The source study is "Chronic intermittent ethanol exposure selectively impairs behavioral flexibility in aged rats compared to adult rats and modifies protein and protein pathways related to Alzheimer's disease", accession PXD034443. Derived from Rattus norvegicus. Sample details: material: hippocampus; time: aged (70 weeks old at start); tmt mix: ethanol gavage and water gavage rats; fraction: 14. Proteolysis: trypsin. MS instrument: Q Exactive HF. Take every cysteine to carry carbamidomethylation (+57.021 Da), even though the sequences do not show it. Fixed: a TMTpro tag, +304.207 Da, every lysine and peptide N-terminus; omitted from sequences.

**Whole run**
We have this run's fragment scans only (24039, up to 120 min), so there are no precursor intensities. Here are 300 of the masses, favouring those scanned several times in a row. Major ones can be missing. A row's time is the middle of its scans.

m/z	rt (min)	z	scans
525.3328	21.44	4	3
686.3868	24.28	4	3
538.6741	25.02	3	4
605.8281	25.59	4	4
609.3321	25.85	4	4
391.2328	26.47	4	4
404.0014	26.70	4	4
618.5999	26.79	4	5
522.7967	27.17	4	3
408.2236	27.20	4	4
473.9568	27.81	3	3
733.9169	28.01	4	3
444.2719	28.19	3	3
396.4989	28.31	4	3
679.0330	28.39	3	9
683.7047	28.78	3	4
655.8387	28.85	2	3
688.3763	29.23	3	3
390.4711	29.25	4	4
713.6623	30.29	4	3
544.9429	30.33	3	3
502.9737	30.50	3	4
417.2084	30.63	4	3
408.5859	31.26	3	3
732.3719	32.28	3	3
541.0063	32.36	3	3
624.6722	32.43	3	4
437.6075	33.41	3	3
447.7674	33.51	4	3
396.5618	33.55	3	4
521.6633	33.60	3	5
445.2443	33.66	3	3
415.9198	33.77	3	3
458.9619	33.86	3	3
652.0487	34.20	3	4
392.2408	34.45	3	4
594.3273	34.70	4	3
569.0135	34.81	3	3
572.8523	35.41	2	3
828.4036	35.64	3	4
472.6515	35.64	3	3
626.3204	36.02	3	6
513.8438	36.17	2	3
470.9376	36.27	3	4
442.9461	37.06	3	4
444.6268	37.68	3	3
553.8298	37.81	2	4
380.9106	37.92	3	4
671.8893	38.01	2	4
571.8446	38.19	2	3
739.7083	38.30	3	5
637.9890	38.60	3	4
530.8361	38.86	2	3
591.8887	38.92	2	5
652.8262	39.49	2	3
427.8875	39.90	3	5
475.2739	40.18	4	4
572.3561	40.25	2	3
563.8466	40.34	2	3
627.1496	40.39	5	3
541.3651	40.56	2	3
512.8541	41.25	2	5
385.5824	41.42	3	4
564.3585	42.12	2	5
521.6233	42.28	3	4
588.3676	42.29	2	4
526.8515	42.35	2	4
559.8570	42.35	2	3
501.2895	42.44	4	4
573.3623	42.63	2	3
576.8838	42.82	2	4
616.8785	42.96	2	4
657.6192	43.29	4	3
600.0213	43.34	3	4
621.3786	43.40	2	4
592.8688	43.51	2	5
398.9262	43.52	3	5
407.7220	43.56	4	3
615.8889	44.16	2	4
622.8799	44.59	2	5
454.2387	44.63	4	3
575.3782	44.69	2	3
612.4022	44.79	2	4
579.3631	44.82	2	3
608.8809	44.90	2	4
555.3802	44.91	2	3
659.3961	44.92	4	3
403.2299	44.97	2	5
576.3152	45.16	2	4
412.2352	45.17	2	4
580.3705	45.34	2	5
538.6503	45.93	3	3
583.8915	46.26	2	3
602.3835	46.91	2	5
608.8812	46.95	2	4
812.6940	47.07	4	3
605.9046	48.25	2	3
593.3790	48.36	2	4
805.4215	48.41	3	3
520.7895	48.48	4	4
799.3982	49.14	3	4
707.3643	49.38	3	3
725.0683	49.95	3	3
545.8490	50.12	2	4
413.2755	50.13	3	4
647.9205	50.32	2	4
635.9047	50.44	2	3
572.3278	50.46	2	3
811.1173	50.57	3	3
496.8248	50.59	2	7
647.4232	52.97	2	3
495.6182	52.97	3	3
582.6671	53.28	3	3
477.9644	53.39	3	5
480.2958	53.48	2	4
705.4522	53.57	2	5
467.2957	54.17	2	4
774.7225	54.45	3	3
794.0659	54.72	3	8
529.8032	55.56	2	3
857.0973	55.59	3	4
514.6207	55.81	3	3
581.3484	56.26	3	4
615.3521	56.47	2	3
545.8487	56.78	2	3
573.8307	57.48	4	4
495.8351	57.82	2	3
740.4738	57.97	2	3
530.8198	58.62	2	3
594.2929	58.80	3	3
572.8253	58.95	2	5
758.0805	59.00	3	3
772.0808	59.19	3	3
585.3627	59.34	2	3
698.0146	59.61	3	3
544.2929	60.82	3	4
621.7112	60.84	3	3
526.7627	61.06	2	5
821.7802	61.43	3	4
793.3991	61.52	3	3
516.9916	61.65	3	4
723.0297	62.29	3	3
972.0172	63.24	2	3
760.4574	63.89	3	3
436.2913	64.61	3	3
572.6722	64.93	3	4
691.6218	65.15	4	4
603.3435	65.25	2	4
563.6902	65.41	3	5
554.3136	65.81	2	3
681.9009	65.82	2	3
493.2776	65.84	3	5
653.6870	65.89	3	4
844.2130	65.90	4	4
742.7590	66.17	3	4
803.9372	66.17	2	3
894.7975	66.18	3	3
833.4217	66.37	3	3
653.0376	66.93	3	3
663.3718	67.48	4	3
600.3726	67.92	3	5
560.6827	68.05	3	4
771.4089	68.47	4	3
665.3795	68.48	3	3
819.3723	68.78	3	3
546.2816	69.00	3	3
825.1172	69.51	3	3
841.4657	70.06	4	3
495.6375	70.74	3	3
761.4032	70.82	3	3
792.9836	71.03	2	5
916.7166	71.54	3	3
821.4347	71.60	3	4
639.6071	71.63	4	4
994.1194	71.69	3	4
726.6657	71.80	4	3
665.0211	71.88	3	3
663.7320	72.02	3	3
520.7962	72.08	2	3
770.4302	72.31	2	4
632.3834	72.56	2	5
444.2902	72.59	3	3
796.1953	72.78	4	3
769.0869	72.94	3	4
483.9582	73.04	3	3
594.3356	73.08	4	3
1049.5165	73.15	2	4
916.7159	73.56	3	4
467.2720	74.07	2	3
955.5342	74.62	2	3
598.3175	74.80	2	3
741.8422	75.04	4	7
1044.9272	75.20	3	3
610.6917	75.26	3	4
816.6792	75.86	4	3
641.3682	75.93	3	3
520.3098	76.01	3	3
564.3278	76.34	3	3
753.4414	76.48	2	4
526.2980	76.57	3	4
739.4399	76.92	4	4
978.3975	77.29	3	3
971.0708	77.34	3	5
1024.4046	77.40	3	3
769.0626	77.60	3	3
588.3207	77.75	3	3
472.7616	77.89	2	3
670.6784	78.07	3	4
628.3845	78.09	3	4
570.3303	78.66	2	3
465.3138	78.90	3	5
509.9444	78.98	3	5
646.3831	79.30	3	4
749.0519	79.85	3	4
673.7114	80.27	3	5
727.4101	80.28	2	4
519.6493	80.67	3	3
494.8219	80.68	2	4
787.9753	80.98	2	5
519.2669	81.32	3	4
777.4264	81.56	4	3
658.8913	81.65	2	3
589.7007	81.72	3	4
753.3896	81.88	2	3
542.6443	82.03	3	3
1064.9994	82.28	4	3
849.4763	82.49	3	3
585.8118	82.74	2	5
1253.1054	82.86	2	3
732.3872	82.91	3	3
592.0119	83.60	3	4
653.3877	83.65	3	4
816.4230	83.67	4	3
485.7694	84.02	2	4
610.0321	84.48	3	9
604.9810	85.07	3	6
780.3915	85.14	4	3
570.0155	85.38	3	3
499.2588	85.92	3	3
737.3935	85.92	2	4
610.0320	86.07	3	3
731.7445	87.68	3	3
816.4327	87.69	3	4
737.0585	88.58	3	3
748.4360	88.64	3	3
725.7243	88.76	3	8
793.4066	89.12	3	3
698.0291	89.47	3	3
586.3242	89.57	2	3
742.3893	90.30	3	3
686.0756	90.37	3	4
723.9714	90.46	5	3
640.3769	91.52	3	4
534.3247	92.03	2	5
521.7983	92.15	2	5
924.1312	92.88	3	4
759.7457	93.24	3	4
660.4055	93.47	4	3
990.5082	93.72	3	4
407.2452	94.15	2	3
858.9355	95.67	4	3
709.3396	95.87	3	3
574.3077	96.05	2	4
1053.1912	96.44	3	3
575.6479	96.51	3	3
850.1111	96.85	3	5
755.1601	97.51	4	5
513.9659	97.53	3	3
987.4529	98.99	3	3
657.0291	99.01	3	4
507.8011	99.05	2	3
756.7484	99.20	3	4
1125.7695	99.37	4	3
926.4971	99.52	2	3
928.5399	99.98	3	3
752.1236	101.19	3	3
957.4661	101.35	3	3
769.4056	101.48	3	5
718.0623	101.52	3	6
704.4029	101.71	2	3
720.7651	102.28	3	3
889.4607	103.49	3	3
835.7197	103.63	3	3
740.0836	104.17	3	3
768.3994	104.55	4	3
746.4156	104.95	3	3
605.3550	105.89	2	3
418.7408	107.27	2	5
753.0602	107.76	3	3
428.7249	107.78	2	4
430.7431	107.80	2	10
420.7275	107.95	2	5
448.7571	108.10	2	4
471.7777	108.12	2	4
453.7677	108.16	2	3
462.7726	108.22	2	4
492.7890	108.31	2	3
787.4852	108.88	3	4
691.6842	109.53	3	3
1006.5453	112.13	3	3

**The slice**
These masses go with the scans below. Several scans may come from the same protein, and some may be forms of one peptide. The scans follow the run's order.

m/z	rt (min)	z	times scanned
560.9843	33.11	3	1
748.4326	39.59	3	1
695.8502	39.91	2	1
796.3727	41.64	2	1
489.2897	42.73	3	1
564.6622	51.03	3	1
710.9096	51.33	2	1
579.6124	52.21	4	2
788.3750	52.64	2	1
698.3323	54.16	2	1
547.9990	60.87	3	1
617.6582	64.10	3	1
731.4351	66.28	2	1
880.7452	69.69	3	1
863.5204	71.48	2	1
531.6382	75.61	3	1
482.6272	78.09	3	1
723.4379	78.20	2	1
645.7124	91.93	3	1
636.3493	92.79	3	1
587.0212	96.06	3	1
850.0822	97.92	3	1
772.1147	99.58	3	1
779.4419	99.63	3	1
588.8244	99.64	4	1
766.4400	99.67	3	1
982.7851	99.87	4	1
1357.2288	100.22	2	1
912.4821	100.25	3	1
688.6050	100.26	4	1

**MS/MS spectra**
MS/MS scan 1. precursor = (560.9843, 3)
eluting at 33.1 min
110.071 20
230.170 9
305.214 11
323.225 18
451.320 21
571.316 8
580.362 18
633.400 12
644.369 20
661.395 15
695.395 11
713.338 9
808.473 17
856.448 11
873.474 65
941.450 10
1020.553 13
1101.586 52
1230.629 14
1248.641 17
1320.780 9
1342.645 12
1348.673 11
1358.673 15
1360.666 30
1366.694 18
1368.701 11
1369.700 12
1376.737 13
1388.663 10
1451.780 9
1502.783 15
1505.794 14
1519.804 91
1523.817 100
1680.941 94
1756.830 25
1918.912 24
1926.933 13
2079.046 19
Annotation: precursor 1680.94, b5 873.47, b7 1101.59, y1 451.32, b3-NH3 644.37, y2 580.36, y4 808.47, b3 661.40, b8 1230.63, y6 1020.55, a3 633.40, y3 695.40, cleaved tag 305.21, b5-NH3 856.45
Rank 1: RAEPDLDEK
Estimated confidence: 0.99

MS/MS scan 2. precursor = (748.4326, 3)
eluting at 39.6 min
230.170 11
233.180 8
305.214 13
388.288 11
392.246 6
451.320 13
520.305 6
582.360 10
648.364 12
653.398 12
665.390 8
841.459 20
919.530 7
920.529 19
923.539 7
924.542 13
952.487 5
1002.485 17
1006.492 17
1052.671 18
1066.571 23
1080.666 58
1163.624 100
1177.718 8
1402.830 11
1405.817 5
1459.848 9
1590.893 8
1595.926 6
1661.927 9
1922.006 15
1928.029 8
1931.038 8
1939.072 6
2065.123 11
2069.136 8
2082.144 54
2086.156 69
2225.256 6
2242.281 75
Annotation: y8 1163.62, b4 1080.67, y7 1066.57, y5 841.46, a4 1052.67, y1 451.32, cleaved tag 305.21, y3 653.40, b3 648.36, b7 1402.83, y2 582.36, b8 1459.85, b10 1661.93, b5 1177.72, b9 1590.89, b1 392.25, b2 520.31, y9 1595.93, y6-NH3 952.49
Rank 1: SQQKPPQGMAMK
Estimated confidence: 0.99

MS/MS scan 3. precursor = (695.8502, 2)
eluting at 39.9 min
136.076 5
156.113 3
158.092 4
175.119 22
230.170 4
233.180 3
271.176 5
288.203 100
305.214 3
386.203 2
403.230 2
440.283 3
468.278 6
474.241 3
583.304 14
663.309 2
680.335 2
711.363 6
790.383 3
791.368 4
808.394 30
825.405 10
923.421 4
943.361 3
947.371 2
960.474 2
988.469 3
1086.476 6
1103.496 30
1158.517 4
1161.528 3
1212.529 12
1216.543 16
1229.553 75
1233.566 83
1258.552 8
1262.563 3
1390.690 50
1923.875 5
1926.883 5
Annotation: y2 288.20, precursor 1390.69, b6 1103.50, y6 808.39, y1 175.12, b2 583.30, b4 825.41, b1 468.28, b3 711.36, b6-NH3 1086.48, y2-NH3 271.18, Y immonium 136.08, y7 923.42, y6-NH3 791.37, y1-NH3 158.09, y6-H2O 790.38, a1 440.28, b5 988.47, cleaved tag 305.21, y5-NH3 663.31, y5 680.34, y3-NH3 386.20, a5 960.47, y3 403.23
Rank 1: YDQNYDIR
Estimated confidence: 0.99

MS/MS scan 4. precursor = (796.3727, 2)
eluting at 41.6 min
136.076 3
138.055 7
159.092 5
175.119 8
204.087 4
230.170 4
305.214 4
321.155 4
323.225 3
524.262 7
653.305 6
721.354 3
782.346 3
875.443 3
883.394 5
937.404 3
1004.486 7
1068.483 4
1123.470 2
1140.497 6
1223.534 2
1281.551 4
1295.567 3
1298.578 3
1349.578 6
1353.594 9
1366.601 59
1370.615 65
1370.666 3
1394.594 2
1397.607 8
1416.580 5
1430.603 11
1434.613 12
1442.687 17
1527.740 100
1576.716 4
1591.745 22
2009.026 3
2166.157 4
Annotation: precursor 1591.75, y1 175.12, b6-CH4SO 1004.49, y3 524.26, y8 1140.50, y4 653.31, y6 883.39, W immonium 159.09, b6 1068.48, y2-NH3 321.16, cleaved tag 305.21, b5-CH4SO 875.44, y5 782.35, Y immonium 136.08, y8-NH3 1123.47
Rank 1: M[Oxidation]QETEEWYR
Estimated confidence: 0.90

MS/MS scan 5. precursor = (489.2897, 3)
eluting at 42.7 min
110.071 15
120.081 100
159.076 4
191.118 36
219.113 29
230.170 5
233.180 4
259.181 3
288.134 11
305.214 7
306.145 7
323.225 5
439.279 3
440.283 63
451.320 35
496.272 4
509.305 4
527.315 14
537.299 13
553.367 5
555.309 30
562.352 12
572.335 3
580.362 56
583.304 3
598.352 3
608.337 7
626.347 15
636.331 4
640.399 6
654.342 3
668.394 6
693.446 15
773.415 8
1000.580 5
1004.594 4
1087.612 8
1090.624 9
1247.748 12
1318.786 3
Annotation: F immonium 120.08, y2 580.36, y1 451.32, y3 693.45, y2-H2O 562.35, b4 773.42, cleaved tag 305.21
Rank 1: FASYIEK
Estimated confidence: 0.95

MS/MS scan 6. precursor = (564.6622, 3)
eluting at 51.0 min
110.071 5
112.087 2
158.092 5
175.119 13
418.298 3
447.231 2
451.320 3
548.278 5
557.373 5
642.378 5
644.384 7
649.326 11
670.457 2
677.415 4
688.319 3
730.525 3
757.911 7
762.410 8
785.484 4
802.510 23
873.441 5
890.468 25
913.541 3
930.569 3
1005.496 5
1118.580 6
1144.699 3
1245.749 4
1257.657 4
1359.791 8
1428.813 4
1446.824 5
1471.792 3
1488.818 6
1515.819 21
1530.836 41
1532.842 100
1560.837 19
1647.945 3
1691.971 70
Annotation: precursor 1691.97, y8 890.47, b4 802.51, y1 175.12, y6 649.33, y7 762.41, b9 1359.79, y10 1118.58, b2-NH3 557.37, y9 1005.50, y5 548.28, y1-NH3 158.09, b10 1446.82, y8-NH3 873.44, y11-NH3 1257.66, b4-NH3 785.48, b8 1245.75, b10-H2O 1428.81, b5-NH3 913.54, b5 930.57, b7 1144.70, b1 418.30, R-NH3 immonium 112.09, b3-NH3 670.46, y4 447.23
Rank 1: LRLDQLTTNSAR
Estimated confidence: 0.99

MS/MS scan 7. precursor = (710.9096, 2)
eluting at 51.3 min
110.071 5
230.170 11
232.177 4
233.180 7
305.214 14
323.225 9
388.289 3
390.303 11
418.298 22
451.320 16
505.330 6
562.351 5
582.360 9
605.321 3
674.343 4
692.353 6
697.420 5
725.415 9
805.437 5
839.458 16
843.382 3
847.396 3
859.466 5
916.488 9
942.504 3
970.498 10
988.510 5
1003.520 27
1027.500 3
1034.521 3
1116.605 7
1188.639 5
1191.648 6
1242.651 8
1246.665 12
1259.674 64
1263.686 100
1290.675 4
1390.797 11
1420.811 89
Annotation: precursor 1420.81, y6 1003.52, b1 418.30, y1 451.32, b5 839.46, cleaved tag 305.21, a1 390.30, b6 970.50, b4 725.42, y2 582.36, y5 916.49, b2 505.33, a4 697.42, b3 562.35, y4 859.47, a6 942.50
Rank 1: ISGYNMK
Estimated confidence: 0.99

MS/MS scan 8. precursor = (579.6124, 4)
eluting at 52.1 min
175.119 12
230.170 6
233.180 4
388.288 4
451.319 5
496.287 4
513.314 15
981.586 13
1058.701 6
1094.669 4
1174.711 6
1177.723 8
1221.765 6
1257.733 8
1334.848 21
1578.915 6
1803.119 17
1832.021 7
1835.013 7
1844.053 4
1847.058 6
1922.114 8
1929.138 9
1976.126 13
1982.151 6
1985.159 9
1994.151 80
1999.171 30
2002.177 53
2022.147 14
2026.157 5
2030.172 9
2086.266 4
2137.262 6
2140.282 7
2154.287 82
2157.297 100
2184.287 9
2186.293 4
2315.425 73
Annotation: precursor 2315.43, y8 1334.85, b7 1803.12, y4 513.31, b3 981.59, y1 175.12, b5 1257.73, y7 1221.77, y10 1578.92, y6 1058.70, y4-NH3 496.29, b4 1094.67
Rank 1: KEDLYLKPIQR
Estimated confidence: 0.99

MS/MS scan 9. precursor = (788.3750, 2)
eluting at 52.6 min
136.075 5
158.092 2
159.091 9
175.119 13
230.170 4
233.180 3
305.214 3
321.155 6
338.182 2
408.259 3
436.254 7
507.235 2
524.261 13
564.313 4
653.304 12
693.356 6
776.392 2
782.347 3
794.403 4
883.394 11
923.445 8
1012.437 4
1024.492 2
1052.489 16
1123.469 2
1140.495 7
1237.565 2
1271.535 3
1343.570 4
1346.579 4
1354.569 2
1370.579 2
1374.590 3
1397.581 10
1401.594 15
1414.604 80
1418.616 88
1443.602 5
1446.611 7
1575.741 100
Relative to scan 4, the neutral mass is about 16.00 Da lighter. The peaks in common include that scan's y1, y3, y4, y5, y6 and y8. Shifted by that mass: scan 4's b6 to 1052.49.
Annotation: precursor 1575.74, b6 1052.49, y1 175.12, y3 524.26, y4 653.30, y6 883.39, W immonium 159.09, b5 923.45, b1 436.25, y8 1140.50, b3 693.36, y2-NH3 321.16, Y immonium 136.08, b2 564.31, y7 1012.44, b4 794.40, cleaved tag 305.21, a1 408.26, y5 782.35, a6 1024.49, y2 338.18, y1-NH3 158.09, b4-H2O 776.39, y3-NH3 507.24, y8-NH3 1123.47
Rank 1: MQETEEWYR
Estimated confidence: 0.99

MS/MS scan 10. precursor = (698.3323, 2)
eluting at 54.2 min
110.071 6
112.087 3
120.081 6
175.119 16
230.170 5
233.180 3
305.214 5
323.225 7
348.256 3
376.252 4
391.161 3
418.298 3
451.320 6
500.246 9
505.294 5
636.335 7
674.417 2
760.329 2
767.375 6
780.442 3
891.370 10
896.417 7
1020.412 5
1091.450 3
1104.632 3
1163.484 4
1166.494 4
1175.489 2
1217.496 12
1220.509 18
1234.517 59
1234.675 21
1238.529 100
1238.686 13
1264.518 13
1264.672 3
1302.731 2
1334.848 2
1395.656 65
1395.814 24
Annotation: precursor 1395.66, y1 175.12, y7 891.37, y4 500.25, b3 636.34, b5 896.42, b4 767.38, cleaved tag 305.21, y8 1020.41, b2 505.29, b1 376.25, a1 348.26, R-NH3 immonium 112.09, y6 760.33
Rank 1: AEMMELN[Ammonia-loss]DR
Estimated confidence: 0.70
Other possibilities: another sequence or form (prob. 0.30)

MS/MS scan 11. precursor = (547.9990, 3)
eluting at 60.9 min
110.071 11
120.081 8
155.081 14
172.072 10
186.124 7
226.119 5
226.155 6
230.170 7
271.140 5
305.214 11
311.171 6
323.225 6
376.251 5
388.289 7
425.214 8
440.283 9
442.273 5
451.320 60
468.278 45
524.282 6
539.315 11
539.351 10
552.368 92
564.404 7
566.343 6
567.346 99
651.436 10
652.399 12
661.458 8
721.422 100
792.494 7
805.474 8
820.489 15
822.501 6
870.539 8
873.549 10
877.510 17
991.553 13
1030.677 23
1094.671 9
Annotation: b4 721.42, b2 567.35, y2 552.37, y1 451.32, b1 468.28, b6 877.51, b5 820.49, PG internal 155.08, b7 991.55, cleaved tag 305.21, y3 651.44, GN internal 172.07, a2 539.35, a1 440.28, PGVGN internal 425.21, y5-NH3 805.47, a5 792.49, PGVG internal 311.17, y5 822.50, PGVGNV internal 524.28, VGN internal 271.14
Rank 1: YVPGVGNVTK
Estimated confidence: 0.99

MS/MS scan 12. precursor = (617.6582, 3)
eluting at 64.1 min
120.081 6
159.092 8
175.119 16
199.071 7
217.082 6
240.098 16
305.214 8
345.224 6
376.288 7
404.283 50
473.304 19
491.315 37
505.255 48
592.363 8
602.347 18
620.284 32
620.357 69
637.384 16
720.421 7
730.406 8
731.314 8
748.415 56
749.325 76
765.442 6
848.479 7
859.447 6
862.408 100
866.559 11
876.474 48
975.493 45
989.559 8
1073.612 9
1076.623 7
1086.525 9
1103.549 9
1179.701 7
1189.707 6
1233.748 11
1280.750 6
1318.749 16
Annotation: y7 862.41, y6 749.33, b3 620.36, b4 748.42, b1 404.28, y4 505.26, b5 876.47, y8 975.49, b2 491.32, y5 620.28, b2-H2O 473.30, b3-H2O 602.35, y1 175.12, y9 1103.55, y9-NH3 1086.53, a3 592.36, b6 989.56, cleaved tag 305.21, y6-H2O 731.31, b4-H2O 730.41, a4 720.42, a1 376.29, a5 848.48, SE-H2O internal 199.07, y3 345.22, b5-NH3 859.45, SE internal 217.08
Rank 1: VSEQQLLEDCGIR
Estimated confidence: 0.99

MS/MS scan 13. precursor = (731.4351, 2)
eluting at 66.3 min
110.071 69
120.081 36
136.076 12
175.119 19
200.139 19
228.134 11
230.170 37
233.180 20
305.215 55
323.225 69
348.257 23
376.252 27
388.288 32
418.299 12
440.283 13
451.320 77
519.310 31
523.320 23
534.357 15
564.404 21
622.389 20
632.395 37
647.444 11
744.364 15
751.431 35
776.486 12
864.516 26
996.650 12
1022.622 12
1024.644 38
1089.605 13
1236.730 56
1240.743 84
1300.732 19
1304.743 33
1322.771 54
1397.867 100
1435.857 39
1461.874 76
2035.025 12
Annotation: y1 451.32, cleaved tag 305.22, F immonium 120.08, b4 751.43, b1 376.25, b5 864.52, b2 523.32, a1 348.26, b3 622.39, y2-CH4SO 534.36, y6-CH4SO 1022.62, y4-CH4SO 776.49, y3-CH4SO 647.44
Rank 1: AFVELM[Oxidation]K
Estimated confidence: 0.99

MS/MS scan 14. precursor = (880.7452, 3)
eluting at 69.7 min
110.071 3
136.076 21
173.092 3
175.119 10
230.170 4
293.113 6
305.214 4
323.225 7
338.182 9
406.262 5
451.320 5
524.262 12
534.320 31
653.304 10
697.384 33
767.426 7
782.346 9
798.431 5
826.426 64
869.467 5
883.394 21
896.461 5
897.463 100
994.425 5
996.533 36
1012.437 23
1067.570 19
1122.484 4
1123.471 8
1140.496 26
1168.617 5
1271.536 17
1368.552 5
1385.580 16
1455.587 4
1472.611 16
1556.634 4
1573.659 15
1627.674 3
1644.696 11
Relative to scan 9, this peptide measures about 1064.48 Da heavier. Recurring here: scan 9's y1, y2, y3, y4, y5, y6, y7 and y8.
Annotation: b5 897.46, b4 826.43, b6 996.53, b3 697.38, b2 534.32, y8 1140.50, y7 1012.44, Y immonium 136.08, y6 883.39, b7 1067.57, y9 1271.54, y10 1385.58, y11 1472.61, y12 1573.66, y3 524.26, y13 1644.70, y1 175.12, y4 653.30, y5 782.35, y2 338.18, y8-NH3 1123.47, YE internal 293.11, y7-H2O 994.43, b8 1168.62, b1 406.26, a4 798.43, a5 869.47, y10-NH3 1368.55, cleaved tag 305.21, y11-NH3 1455.59, y12-NH3 1556.63, y8-H2O 1122.48, AT internal 173.09, y13-NH3 1627.67
Rank 1: TQYEAVATSNMQETEEWYR
Estimated confidence: 0.99

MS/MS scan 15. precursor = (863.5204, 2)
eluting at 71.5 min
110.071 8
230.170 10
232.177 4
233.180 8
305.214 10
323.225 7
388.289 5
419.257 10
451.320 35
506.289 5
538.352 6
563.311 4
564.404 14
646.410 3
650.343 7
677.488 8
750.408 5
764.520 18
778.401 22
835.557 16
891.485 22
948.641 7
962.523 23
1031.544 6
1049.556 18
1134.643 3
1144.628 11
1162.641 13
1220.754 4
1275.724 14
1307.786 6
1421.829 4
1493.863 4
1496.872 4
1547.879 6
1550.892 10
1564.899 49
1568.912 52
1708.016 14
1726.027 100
Annotation: precursor 1726.03, y1 451.32, b7 962.52, b5 778.40, b6 891.49, b8 1049.56, y4 764.52, y5 835.56, y2 564.40, b10 1275.72, b9 1162.64, b9-H2O 1144.63, cleaved tag 305.21, b1 419.26, y3 677.49, y6 948.64, b4 650.34, b8-H2O 1031.54, y10 1307.79, b2 506.29, a5 750.41, y9 1220.75, b3 563.31, a9 1134.64
Rank 1: NSGSQLASLLK
Estimated confidence: 0.99

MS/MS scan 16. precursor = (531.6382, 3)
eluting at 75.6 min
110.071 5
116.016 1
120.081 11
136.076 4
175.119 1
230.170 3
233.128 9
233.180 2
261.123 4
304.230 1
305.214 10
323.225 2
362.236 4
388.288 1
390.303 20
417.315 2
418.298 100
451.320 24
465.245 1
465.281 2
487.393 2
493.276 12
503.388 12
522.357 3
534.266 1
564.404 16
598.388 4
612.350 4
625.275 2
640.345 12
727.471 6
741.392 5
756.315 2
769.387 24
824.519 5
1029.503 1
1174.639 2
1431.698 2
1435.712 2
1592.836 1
Annotation: b4 769.39, y1 451.32, y2 564.40, b2 493.28, b3 640.35, F immonium 120.08, cleaved tag 305.21, y3 727.47, a4 741.39, y4 824.52, Y immonium 136.08, a3 612.35, b1 362.24, a2 465.28, b6 1029.50
Rank 1: GMFEPYLK
Estimated confidence: 0.99

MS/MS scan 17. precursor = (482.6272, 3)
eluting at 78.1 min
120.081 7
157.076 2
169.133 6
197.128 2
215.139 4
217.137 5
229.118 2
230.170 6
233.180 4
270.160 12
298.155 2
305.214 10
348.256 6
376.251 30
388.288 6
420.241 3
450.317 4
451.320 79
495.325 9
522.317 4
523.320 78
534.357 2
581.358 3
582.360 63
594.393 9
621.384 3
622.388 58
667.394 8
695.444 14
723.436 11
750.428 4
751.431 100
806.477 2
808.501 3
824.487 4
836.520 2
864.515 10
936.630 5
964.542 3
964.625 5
Against scan 13, the neutral mass is about 16.00 Da lighter. The peaks in common include scan 13's b1, b2, b3, b4, b5 and y1.
Annotation: b4 751.43, y1 451.32, b2 523.32, y2 582.36, b3 622.39, b1 376.25, y3 695.44, precursor^2 723.44, cleaved tag 305.21, b5 864.52, a3 594.39, a2 495.33, F immonium 120.08, a1 348.26, y4 824.49, y4-H2O 806.48, a5 836.52, VE internal 229.12
Rank 1: AFVELMK
Estimated confidence: 0.99

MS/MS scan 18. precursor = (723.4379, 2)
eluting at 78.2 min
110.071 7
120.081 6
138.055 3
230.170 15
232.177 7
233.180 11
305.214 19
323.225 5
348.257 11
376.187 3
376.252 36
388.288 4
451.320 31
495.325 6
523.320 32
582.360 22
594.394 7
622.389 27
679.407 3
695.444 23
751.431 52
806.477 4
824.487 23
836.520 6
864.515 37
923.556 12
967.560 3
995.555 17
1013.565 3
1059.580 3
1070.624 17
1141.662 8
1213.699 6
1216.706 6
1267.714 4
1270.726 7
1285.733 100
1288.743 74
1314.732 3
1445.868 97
The same neutral mass as scan 17, in a different charge state and at about the same time. Shared peaks include scan 17's b2, b3, b4, b5, y1, y2, y3 and y4.
Annotation: precursor 1445.87, b4 751.43, b5 864.52, b1 376.25, b2 523.32, y1 451.32, b3 622.39, y4 824.49, y3 695.44, y2 582.36, cleaved tag 305.21, b6 995.56, y6 1070.62, y5 923.56, a1 348.26, a3 594.39, F immonium 120.08, a2 495.33, a5 836.52, y4-H2O 806.48, FVE internal 376.19, a6 967.56
Rank 1: AFVELMK
Estimated confidence: 0.99

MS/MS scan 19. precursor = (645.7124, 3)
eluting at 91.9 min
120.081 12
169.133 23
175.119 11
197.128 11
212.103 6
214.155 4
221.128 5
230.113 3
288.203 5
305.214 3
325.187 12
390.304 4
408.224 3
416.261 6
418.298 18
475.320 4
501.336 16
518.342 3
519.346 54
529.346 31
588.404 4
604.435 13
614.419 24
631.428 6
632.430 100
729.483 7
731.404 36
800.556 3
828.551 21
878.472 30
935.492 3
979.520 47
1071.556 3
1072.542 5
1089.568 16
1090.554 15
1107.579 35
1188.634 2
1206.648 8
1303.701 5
Annotation: b3 632.43, b2 519.35, y8 979.52, y6 731.40, y9 1107.58, y4 529.35, y7 878.47, b3-H2O 614.42, PV-CO internal 169.13, b5 828.55, b1 418.30, b2-H2O 501.34, y9-H2O 1089.57, y9-NH3 1090.55, a3 604.44, F immonium 120.08, PVQ internal 325.19, PV internal 197.13, y1 175.12, y10 1206.65, b4 729.48, y3 416.26, QT-H2O internal 212.10, y11 1303.70, y2 288.20, a1 390.30, a5 800.56, cleaved tag 305.21, QT internal 230.11, y10-H2O 1188.63
Rank 1: ITIPVQTFSN[Deamidated]LQIR
Estimated confidence: 0.98

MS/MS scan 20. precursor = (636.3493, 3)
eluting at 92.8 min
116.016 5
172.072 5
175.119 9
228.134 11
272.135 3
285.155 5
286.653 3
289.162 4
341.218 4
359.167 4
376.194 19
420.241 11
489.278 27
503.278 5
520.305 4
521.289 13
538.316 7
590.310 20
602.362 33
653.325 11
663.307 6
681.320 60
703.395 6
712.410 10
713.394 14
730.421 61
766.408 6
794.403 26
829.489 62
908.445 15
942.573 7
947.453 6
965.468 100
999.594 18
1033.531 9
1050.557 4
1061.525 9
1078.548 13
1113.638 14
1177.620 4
Annotation: b6 965.47, y7 829.49, y6 730.42, b3 681.32, y5 602.36, y4 489.28, b4 794.40, y3 376.19, y9 999.59, b5 908.45, y10 1113.64, y6-NH3 713.39, b2 521.29, b7 1078.55, LN internal 228.13, a3 653.33, b1 420.24, y6-H2O 712.41, b7-NH3 1061.53, y1 175.12, y8 942.57, b3-H2O 663.31, b6-H2O 947.45, a4 766.41, LNG internal 285.16, NG internal 172.07, b2-H2O 503.28, y2 289.16, a7 1050.56, y3-NH3 359.17, LVQ internal 341.22, b8 1177.62, y2-NH3 272.14
Rank 1: DTCLNGLVQLLSNR
Estimated confidence: 0.99

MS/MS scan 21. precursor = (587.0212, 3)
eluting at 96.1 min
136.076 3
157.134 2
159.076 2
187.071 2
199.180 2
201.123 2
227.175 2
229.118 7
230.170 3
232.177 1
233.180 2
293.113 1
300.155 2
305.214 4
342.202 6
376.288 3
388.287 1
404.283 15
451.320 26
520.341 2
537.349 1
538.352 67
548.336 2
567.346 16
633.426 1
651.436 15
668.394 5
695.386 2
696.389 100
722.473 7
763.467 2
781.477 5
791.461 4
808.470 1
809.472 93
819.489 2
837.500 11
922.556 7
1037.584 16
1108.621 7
Annotation: b3 696.39, b4 809.47, y2 538.35, y1 451.32, b2 567.35, b6 1037.58, y3 651.44, b1 404.28, y5 837.50, y4 722.47, b5 922.56, b7 1108.62, ID internal 229.12, LID internal 342.20, a3 668.39, a4 781.48, b4-H2O 791.46, cleaved tag 305.21, Y immonium 136.08, a1 376.29, IDA internal 300.16, DA-CO internal 159.08, LS internal 201.12, y5-H2O 819.49, DA internal 187.07, LI-CO internal 199.18, y2-H2O 520.34, LI internal 227.18, y3-H2O 633.43, YE internal 293.11
Rank 1: VYELIDALSK
Estimated confidence: 0.99

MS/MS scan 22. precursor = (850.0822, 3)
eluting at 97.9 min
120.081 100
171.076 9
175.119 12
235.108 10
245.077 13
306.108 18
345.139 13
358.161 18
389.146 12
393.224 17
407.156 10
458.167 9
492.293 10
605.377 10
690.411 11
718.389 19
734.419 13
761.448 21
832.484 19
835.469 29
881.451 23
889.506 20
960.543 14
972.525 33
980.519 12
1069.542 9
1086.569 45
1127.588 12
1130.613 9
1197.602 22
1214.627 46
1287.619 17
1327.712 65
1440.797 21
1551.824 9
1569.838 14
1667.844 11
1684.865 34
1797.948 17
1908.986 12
Annotation: no assignments
Rank 1: unidentified

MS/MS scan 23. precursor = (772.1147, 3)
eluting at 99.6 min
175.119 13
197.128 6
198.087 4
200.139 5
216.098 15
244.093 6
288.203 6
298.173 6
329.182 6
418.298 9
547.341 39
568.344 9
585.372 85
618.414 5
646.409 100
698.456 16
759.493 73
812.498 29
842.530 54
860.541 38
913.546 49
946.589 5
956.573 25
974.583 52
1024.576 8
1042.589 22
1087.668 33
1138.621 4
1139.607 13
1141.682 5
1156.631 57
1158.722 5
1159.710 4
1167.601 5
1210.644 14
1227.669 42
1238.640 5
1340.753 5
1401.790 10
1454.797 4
Annotation: b3 646.41, y5 585.37, b4 759.49, y10 1156.63, b5-H2O 842.53, b6 974.58, y8 913.55, y11 1227.67, b2 547.34, b5 860.54, b7 1087.67, y7 812.50, b6-H2O 956.57, y9 1042.59, y6 698.46, TN internal 216.10, y11-NH3 1210.64, y1 175.12, y10-NH3 1139.61, b10 1401.79, b1 418.30, y5-NH3 568.34, y9-H2O 1024.58, NE internal 244.09, y2 288.20, LTN internal 329.18, y12 1340.75, a3 618.41, b8-NH3 1141.68, a6 946.59, y10-H2O 1138.62, y13 1454.80, TN-H2O internal 198.09
Rank 1: LEVLTNLANETNIPTVLR
Estimated confidence: 0.99

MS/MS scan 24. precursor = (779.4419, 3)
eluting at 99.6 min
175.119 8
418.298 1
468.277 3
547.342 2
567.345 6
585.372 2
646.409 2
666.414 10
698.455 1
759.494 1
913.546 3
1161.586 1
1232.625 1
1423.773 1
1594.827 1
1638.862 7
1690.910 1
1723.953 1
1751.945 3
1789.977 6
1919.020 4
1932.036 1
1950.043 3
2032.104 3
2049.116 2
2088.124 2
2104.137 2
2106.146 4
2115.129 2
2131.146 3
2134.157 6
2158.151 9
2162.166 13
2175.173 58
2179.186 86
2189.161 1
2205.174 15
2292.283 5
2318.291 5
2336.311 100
Against scan 23, the neutral mass is about 21.98 Da heavier. Recurring here: scan 23's b1, b2, b3, b4, y1, y5, y6 and y8. Moved by the same mass: that scan's b10 to 1423.77.
Annotation: precursor 2336.31, y1 175.12, b12 1638.86, y16 1789.98, y17 1919.02, b13 1751.95, b15 1950.04, y8 913.55, b16-NH3 2032.10, y5 585.37, b3 646.41, b16 2049.12, b2 547.34, b4 759.49, b1 418.30, a13 1723.95, b15-H2O 1932.04, y15 1690.91, y6 698.46, b10 1423.77, y11-NH3 1232.63, y10-NH3 1161.59
Rank 1: LEVLTNLANETNIPTVLR, carrying a sodium ion in place of a proton (+21.982 Da) at an undetermined site
Estimated confidence: 0.90

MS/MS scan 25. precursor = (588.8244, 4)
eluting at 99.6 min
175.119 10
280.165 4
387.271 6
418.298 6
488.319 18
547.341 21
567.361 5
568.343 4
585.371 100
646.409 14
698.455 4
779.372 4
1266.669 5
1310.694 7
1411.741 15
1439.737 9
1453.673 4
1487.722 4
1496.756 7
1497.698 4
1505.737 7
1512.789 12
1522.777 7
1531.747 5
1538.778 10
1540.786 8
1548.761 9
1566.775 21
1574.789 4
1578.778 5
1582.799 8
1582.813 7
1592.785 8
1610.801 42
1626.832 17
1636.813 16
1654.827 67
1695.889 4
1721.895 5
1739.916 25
Relative to scan 23, the neutral mass is about 37.95 Da heavier. The peaks in common include that scan's b1, b2, b3, y1, y5 and y6. Shifted by that mass: that scan's b10 to 1439.74.
Annotation: y5 585.37, b12 1654.83, b2 547.34, y4 488.32, a12 1626.83, b12-H2O 1636.81, a10 1411.74, b3 646.41, a11 1512.79, y1 175.12, b10 1439.74, b11 1540.79, b11-H2O 1522.78, b1 418.30, y3 387.27, y5-H2O 567.36, y5-NH3 568.34, y6 698.46
Rank 1: LEVLTNLANETNIPTVLR and a calcium ion in place of two protons (+37.947 Da), position not fixed by the fragments
Estimated confidence: 0.90

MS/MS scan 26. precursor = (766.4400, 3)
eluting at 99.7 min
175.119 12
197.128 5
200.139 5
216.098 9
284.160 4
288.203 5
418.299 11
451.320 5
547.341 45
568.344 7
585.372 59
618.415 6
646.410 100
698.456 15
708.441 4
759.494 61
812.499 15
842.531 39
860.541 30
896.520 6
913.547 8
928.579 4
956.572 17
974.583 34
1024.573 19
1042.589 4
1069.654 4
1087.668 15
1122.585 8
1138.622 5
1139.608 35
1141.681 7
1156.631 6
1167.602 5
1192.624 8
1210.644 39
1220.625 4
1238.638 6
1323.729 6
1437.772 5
Against scan 23, this peptide measures about 17.02 Da lighter. The peaks in common include that scan's b7, y1, y2, y5, y6, y7, y8 and y9. Moved by the same mass: scan 23's y10 to 1139.61, y11 to 1210.64, y12 to 1323.73, y13 to 1437.77.
Annotation: b3 646.41, b4 759.49, y5 585.37, b2 547.34, y11 1210.64, b5-H2O 842.53, y10 1139.61, b6 974.58, b5 860.54, y9-H2O 1024.57, b6-H2O 956.57, y6 698.46, b7 1087.67, y7 812.50, y1 175.12, b1 418.30, TN internal 216.10, y10-NH3 1122.59, y8 913.55, y11-H2O 1192.62, y5-NH3 568.34, b8-NH3 1141.68, a3 618.42, y8-NH3 896.52, y12 1323.73, y2 288.20, y13 1437.77, y9 1042.59, b7-H2O 1069.65
Rank 1: LEVLTNLAN[Ammonia-loss]ETNIPTVLR
Estimated confidence: 0.55
Other possibilities: another sequence or form (prob. 0.45)

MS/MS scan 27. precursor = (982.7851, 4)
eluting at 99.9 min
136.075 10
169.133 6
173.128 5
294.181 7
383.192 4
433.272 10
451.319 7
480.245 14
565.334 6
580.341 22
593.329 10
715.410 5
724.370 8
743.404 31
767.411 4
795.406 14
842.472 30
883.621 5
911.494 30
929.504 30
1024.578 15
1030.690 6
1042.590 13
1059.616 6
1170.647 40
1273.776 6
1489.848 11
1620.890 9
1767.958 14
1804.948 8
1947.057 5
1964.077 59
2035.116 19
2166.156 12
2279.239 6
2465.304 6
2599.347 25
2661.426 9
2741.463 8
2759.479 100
Annotation: y11 1964.08, b7 1170.65, b3 743.40, b5-H2O 911.49, b5 929.50, b4 842.47, b2 580.34, y12 2035.12, b6-H2O 1024.58, y9 1767.96, PPVGE internal 480.25, b6 1042.59, y13 2166.16, y7 1489.85, Y immonium 136.08, PPVGEL internal 593.33, b1 433.27, y18 2661.43, y8 1620.89, y19-NH3 2741.46, PPV internal 294.18, y1 451.32, y3 1030.69, y5 1273.78, y14 2279.24, y16 2465.30, a3 715.41, y2 883.62, PVGE internal 383.19
Rank 1: QFYVSIQPPVGELMAPVFMSENEFKK
Estimated confidence: 0.99

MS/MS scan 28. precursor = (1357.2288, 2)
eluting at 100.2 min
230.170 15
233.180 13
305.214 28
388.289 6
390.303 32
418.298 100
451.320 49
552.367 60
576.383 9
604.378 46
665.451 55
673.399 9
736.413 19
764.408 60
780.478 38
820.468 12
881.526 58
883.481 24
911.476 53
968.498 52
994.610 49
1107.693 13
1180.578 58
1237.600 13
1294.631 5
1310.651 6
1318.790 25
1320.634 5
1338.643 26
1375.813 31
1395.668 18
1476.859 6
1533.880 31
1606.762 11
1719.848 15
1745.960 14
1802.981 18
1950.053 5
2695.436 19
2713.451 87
Annotation: b1 418.30, precursor 2713.45, y2 552.37, b3 764.41, b7 1180.58, y5 881.53, y3 665.45, b4 911.48, b5 968.50, y6 994.61, y1 451.32, b2 604.38, y4 780.48, a1 390.30, y12 1533.88, y10 1375.81, cleaved tag 305.21, b9 1338.64, y9 1318.79, a4 883.48, a3 736.41, b10 1395.67, y15 1802.98, b13 1719.85, y14 1745.96, y7 1107.69, b8 1237.60, b12 1606.76, a2 576.38, a9 1310.65, y11 1476.86, y16 1950.05, b9-H2O 1320.63
Rank 1: IWCFGPDGTGPNILTDITK
Estimated confidence: 0.99

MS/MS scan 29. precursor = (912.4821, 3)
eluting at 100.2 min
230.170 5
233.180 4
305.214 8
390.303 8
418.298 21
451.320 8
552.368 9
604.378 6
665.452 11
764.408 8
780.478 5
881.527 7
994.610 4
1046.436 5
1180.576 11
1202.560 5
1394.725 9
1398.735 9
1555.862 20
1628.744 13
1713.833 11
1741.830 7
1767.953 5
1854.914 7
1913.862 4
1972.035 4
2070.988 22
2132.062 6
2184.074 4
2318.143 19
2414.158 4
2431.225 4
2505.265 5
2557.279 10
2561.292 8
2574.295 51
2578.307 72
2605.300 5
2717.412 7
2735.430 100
Relative to scan 28, the neutral mass is about 21.98 Da heavier. The peaks in common include scan 28's b2, b3, y1, y2, y3, y4, y5 and y6. Moved by the same mass: that scan's b7 to 1202.56, b12 to 1628.74, b13 to 1741.83, y14 to 1767.95, y16 to 1972.04.
Annotation: precursor 2735.43, b16 2070.99, b1 418.30, y18 2318.14, b12 1628.74, y3 665.45, a13 1713.83, y2 552.37, a1 390.30, b3 764.41, y1 451.32, cleaved tag 305.21, y5 881.53, b14 1854.91, b13 1741.83, y17 2132.06, b2 604.38, b7 1202.56, y14 1767.95, y4 780.48, y6 994.61, y16 1972.04, b17 2184.07
Rank 1: IWCFGPDGTGPNILTDITK, carrying a sodium ion in place of a proton (+21.982 Da) at an undetermined site
Estimated confidence: 0.90

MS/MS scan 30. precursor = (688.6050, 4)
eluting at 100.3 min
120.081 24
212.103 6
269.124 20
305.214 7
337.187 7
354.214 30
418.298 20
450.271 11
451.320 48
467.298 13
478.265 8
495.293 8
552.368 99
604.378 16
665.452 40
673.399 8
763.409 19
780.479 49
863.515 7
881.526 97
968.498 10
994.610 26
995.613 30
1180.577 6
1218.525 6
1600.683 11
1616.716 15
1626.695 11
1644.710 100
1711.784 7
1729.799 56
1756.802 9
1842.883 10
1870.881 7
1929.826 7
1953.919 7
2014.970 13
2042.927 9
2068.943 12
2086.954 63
Relative to scan 28, the neutral mass is about 37.95 Da heavier. Recurring here: scan 28's b2, b5, y1, y2, y3, y4, y5 and y6. Moved by the same mass: scan 28's b7 to 1218.53, b12 to 1644.71.
Annotation: b12 1644.71, y2 552.37, y5 881.53, b16 2086.95, y4 780.48, y1 451.32, y3 665.45, y6+i 995.61, y6 994.61, F immonium 120.08, GPN internal 269.12, b1 418.30, b2 604.38, a12 1616.72, b16-H2O 2068.94, b12-H2O 1626.70, a14 1842.88, b5 968.50, cleaved tag 305.21, y5-H2O 863.52, b15-H2O 1953.92, b14 1870.88, PN internal 212.10, b7 1218.53
Rank 1: IWCFGPDGTGPNILTDITK with a calcium ion in place of two protons (+37.947 Da); the site is not settled
Estimated confidence: 0.90

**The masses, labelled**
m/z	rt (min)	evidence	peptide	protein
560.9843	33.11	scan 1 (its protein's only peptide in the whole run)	RAEPDLDEK	Hgsnat (rests on one peptide)
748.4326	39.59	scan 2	SQQKPPQGMAMK	Pgm3
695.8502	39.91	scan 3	YDQNYDIR	Ap3b2
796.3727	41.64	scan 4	M[Oxidation]QETEEWYR	Gfap
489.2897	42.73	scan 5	FASYIEK	Gfap
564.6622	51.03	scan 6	LRLDQLTTNSAR	Gfap
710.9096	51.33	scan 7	ISGYNMK	Ubr1
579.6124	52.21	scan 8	KEDLYLKPIQR	Eef2
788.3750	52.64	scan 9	MQETEEWYR	Gfap
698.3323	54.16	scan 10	AEMMELN[Ammonia-loss]DR (uncertain)	Gfap, if the peptide is right
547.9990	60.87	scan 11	YVPGVGNVTK	Ubr1
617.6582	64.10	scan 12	VSEQQLLEDCGIR	Sarm1
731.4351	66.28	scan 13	AFVELM[Oxidation]K	Pgm3
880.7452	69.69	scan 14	TQYEAVATSNMQETEEWYR	Gfap
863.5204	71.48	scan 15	NSGSQLASLLK	Sarm1
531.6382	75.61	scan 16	GMFEPYLK	Ap3b2
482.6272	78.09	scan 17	AFVELMK	Pgm3
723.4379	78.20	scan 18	AFVELMK	Pgm3
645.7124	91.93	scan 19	ITIPVQTFSN[Deamidated]LQIR	Gfap
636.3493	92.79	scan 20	DTCLNGLVQLLSNR	Ap3b2
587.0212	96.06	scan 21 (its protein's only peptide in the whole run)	VYELIDALSK	Rbsn (rests on one peptide)
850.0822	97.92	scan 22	no label	-
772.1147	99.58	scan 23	LEVLTNLANETNIPTVLR	Ap3b2
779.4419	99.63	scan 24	LEVLTNLANETNIPTVLR, carrying a sodium ion in place of a proton (+21.982 Da) at an undetermined site	Ap3b2
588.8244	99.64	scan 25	LEVLTNLANETNIPTVLR with a calcium ion in place of two protons (+37.947 Da); the site is not settled	Ap3b2
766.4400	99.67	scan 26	LEVLTNLAN[Ammonia-loss]ETNIPTVLR (uncertain)	Ap3b2, if the peptide is right
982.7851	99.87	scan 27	QFYVSIQPPVGELMAPVFMSENEFKK	Ap3b2
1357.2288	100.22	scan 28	IWCFGPDGTGPNILTDITK	Eef2
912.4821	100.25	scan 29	IWCFGPDGTGPNILTDITK and a sodium ion in place of a proton (+21.982 Da), position not fixed by the fragments	Eef2
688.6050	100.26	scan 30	IWCFGPDGTGPNILTDITK + a calcium ion in place of two protons (+37.947 Da) (site open)	Eef2

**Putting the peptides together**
- Scans 2, 13, 17 and 18: 2 peptides of Phosphoacetylglucosamine mutase (Pgm3, A6I1U8). These scans cover residues 190-196 and 256-267 of its 552 residues.
- Scans 3, 16, 20, 23, 24, 25 and 27: 5 peptides of AP-3 complex subunit beta (Ap3b2, A0ABK0LE23). These scans cover residues 414-421, 438-455, 488-501, 612-619 and 1002-1027 of its 1125 residues. Scan 26 may belong here too.
- Scans 4, 5, 6, 9, 14 and 19: 5 peptides of Glial fibrillary acidic protein (Gfap, P47819). These scans cover residues 78-84, 123-134, 238-256 and 375-388 of its 430 residues. Scan 10 may belong here too.
- Scans 7 and 11: 2 peptides of E3 ubiquitin-protein ligase (Ubr1, D5MTG9). These scans cover residues 755-764 and 1246-1252 of its 1757 residues.
- Scans 8, 28, 29 and 30: 2 peptides of Elongation factor 2 (Eef2, P05197). These scans cover residues 439-449 and 649-667 of its 858 residues.
- Scans 12 and 15: 2 peptides of NAD(+) hydrolase SARM1 (Sarm1, D3ZUM2). These scans cover residues 518-530 and 571-581 of its 724 residues.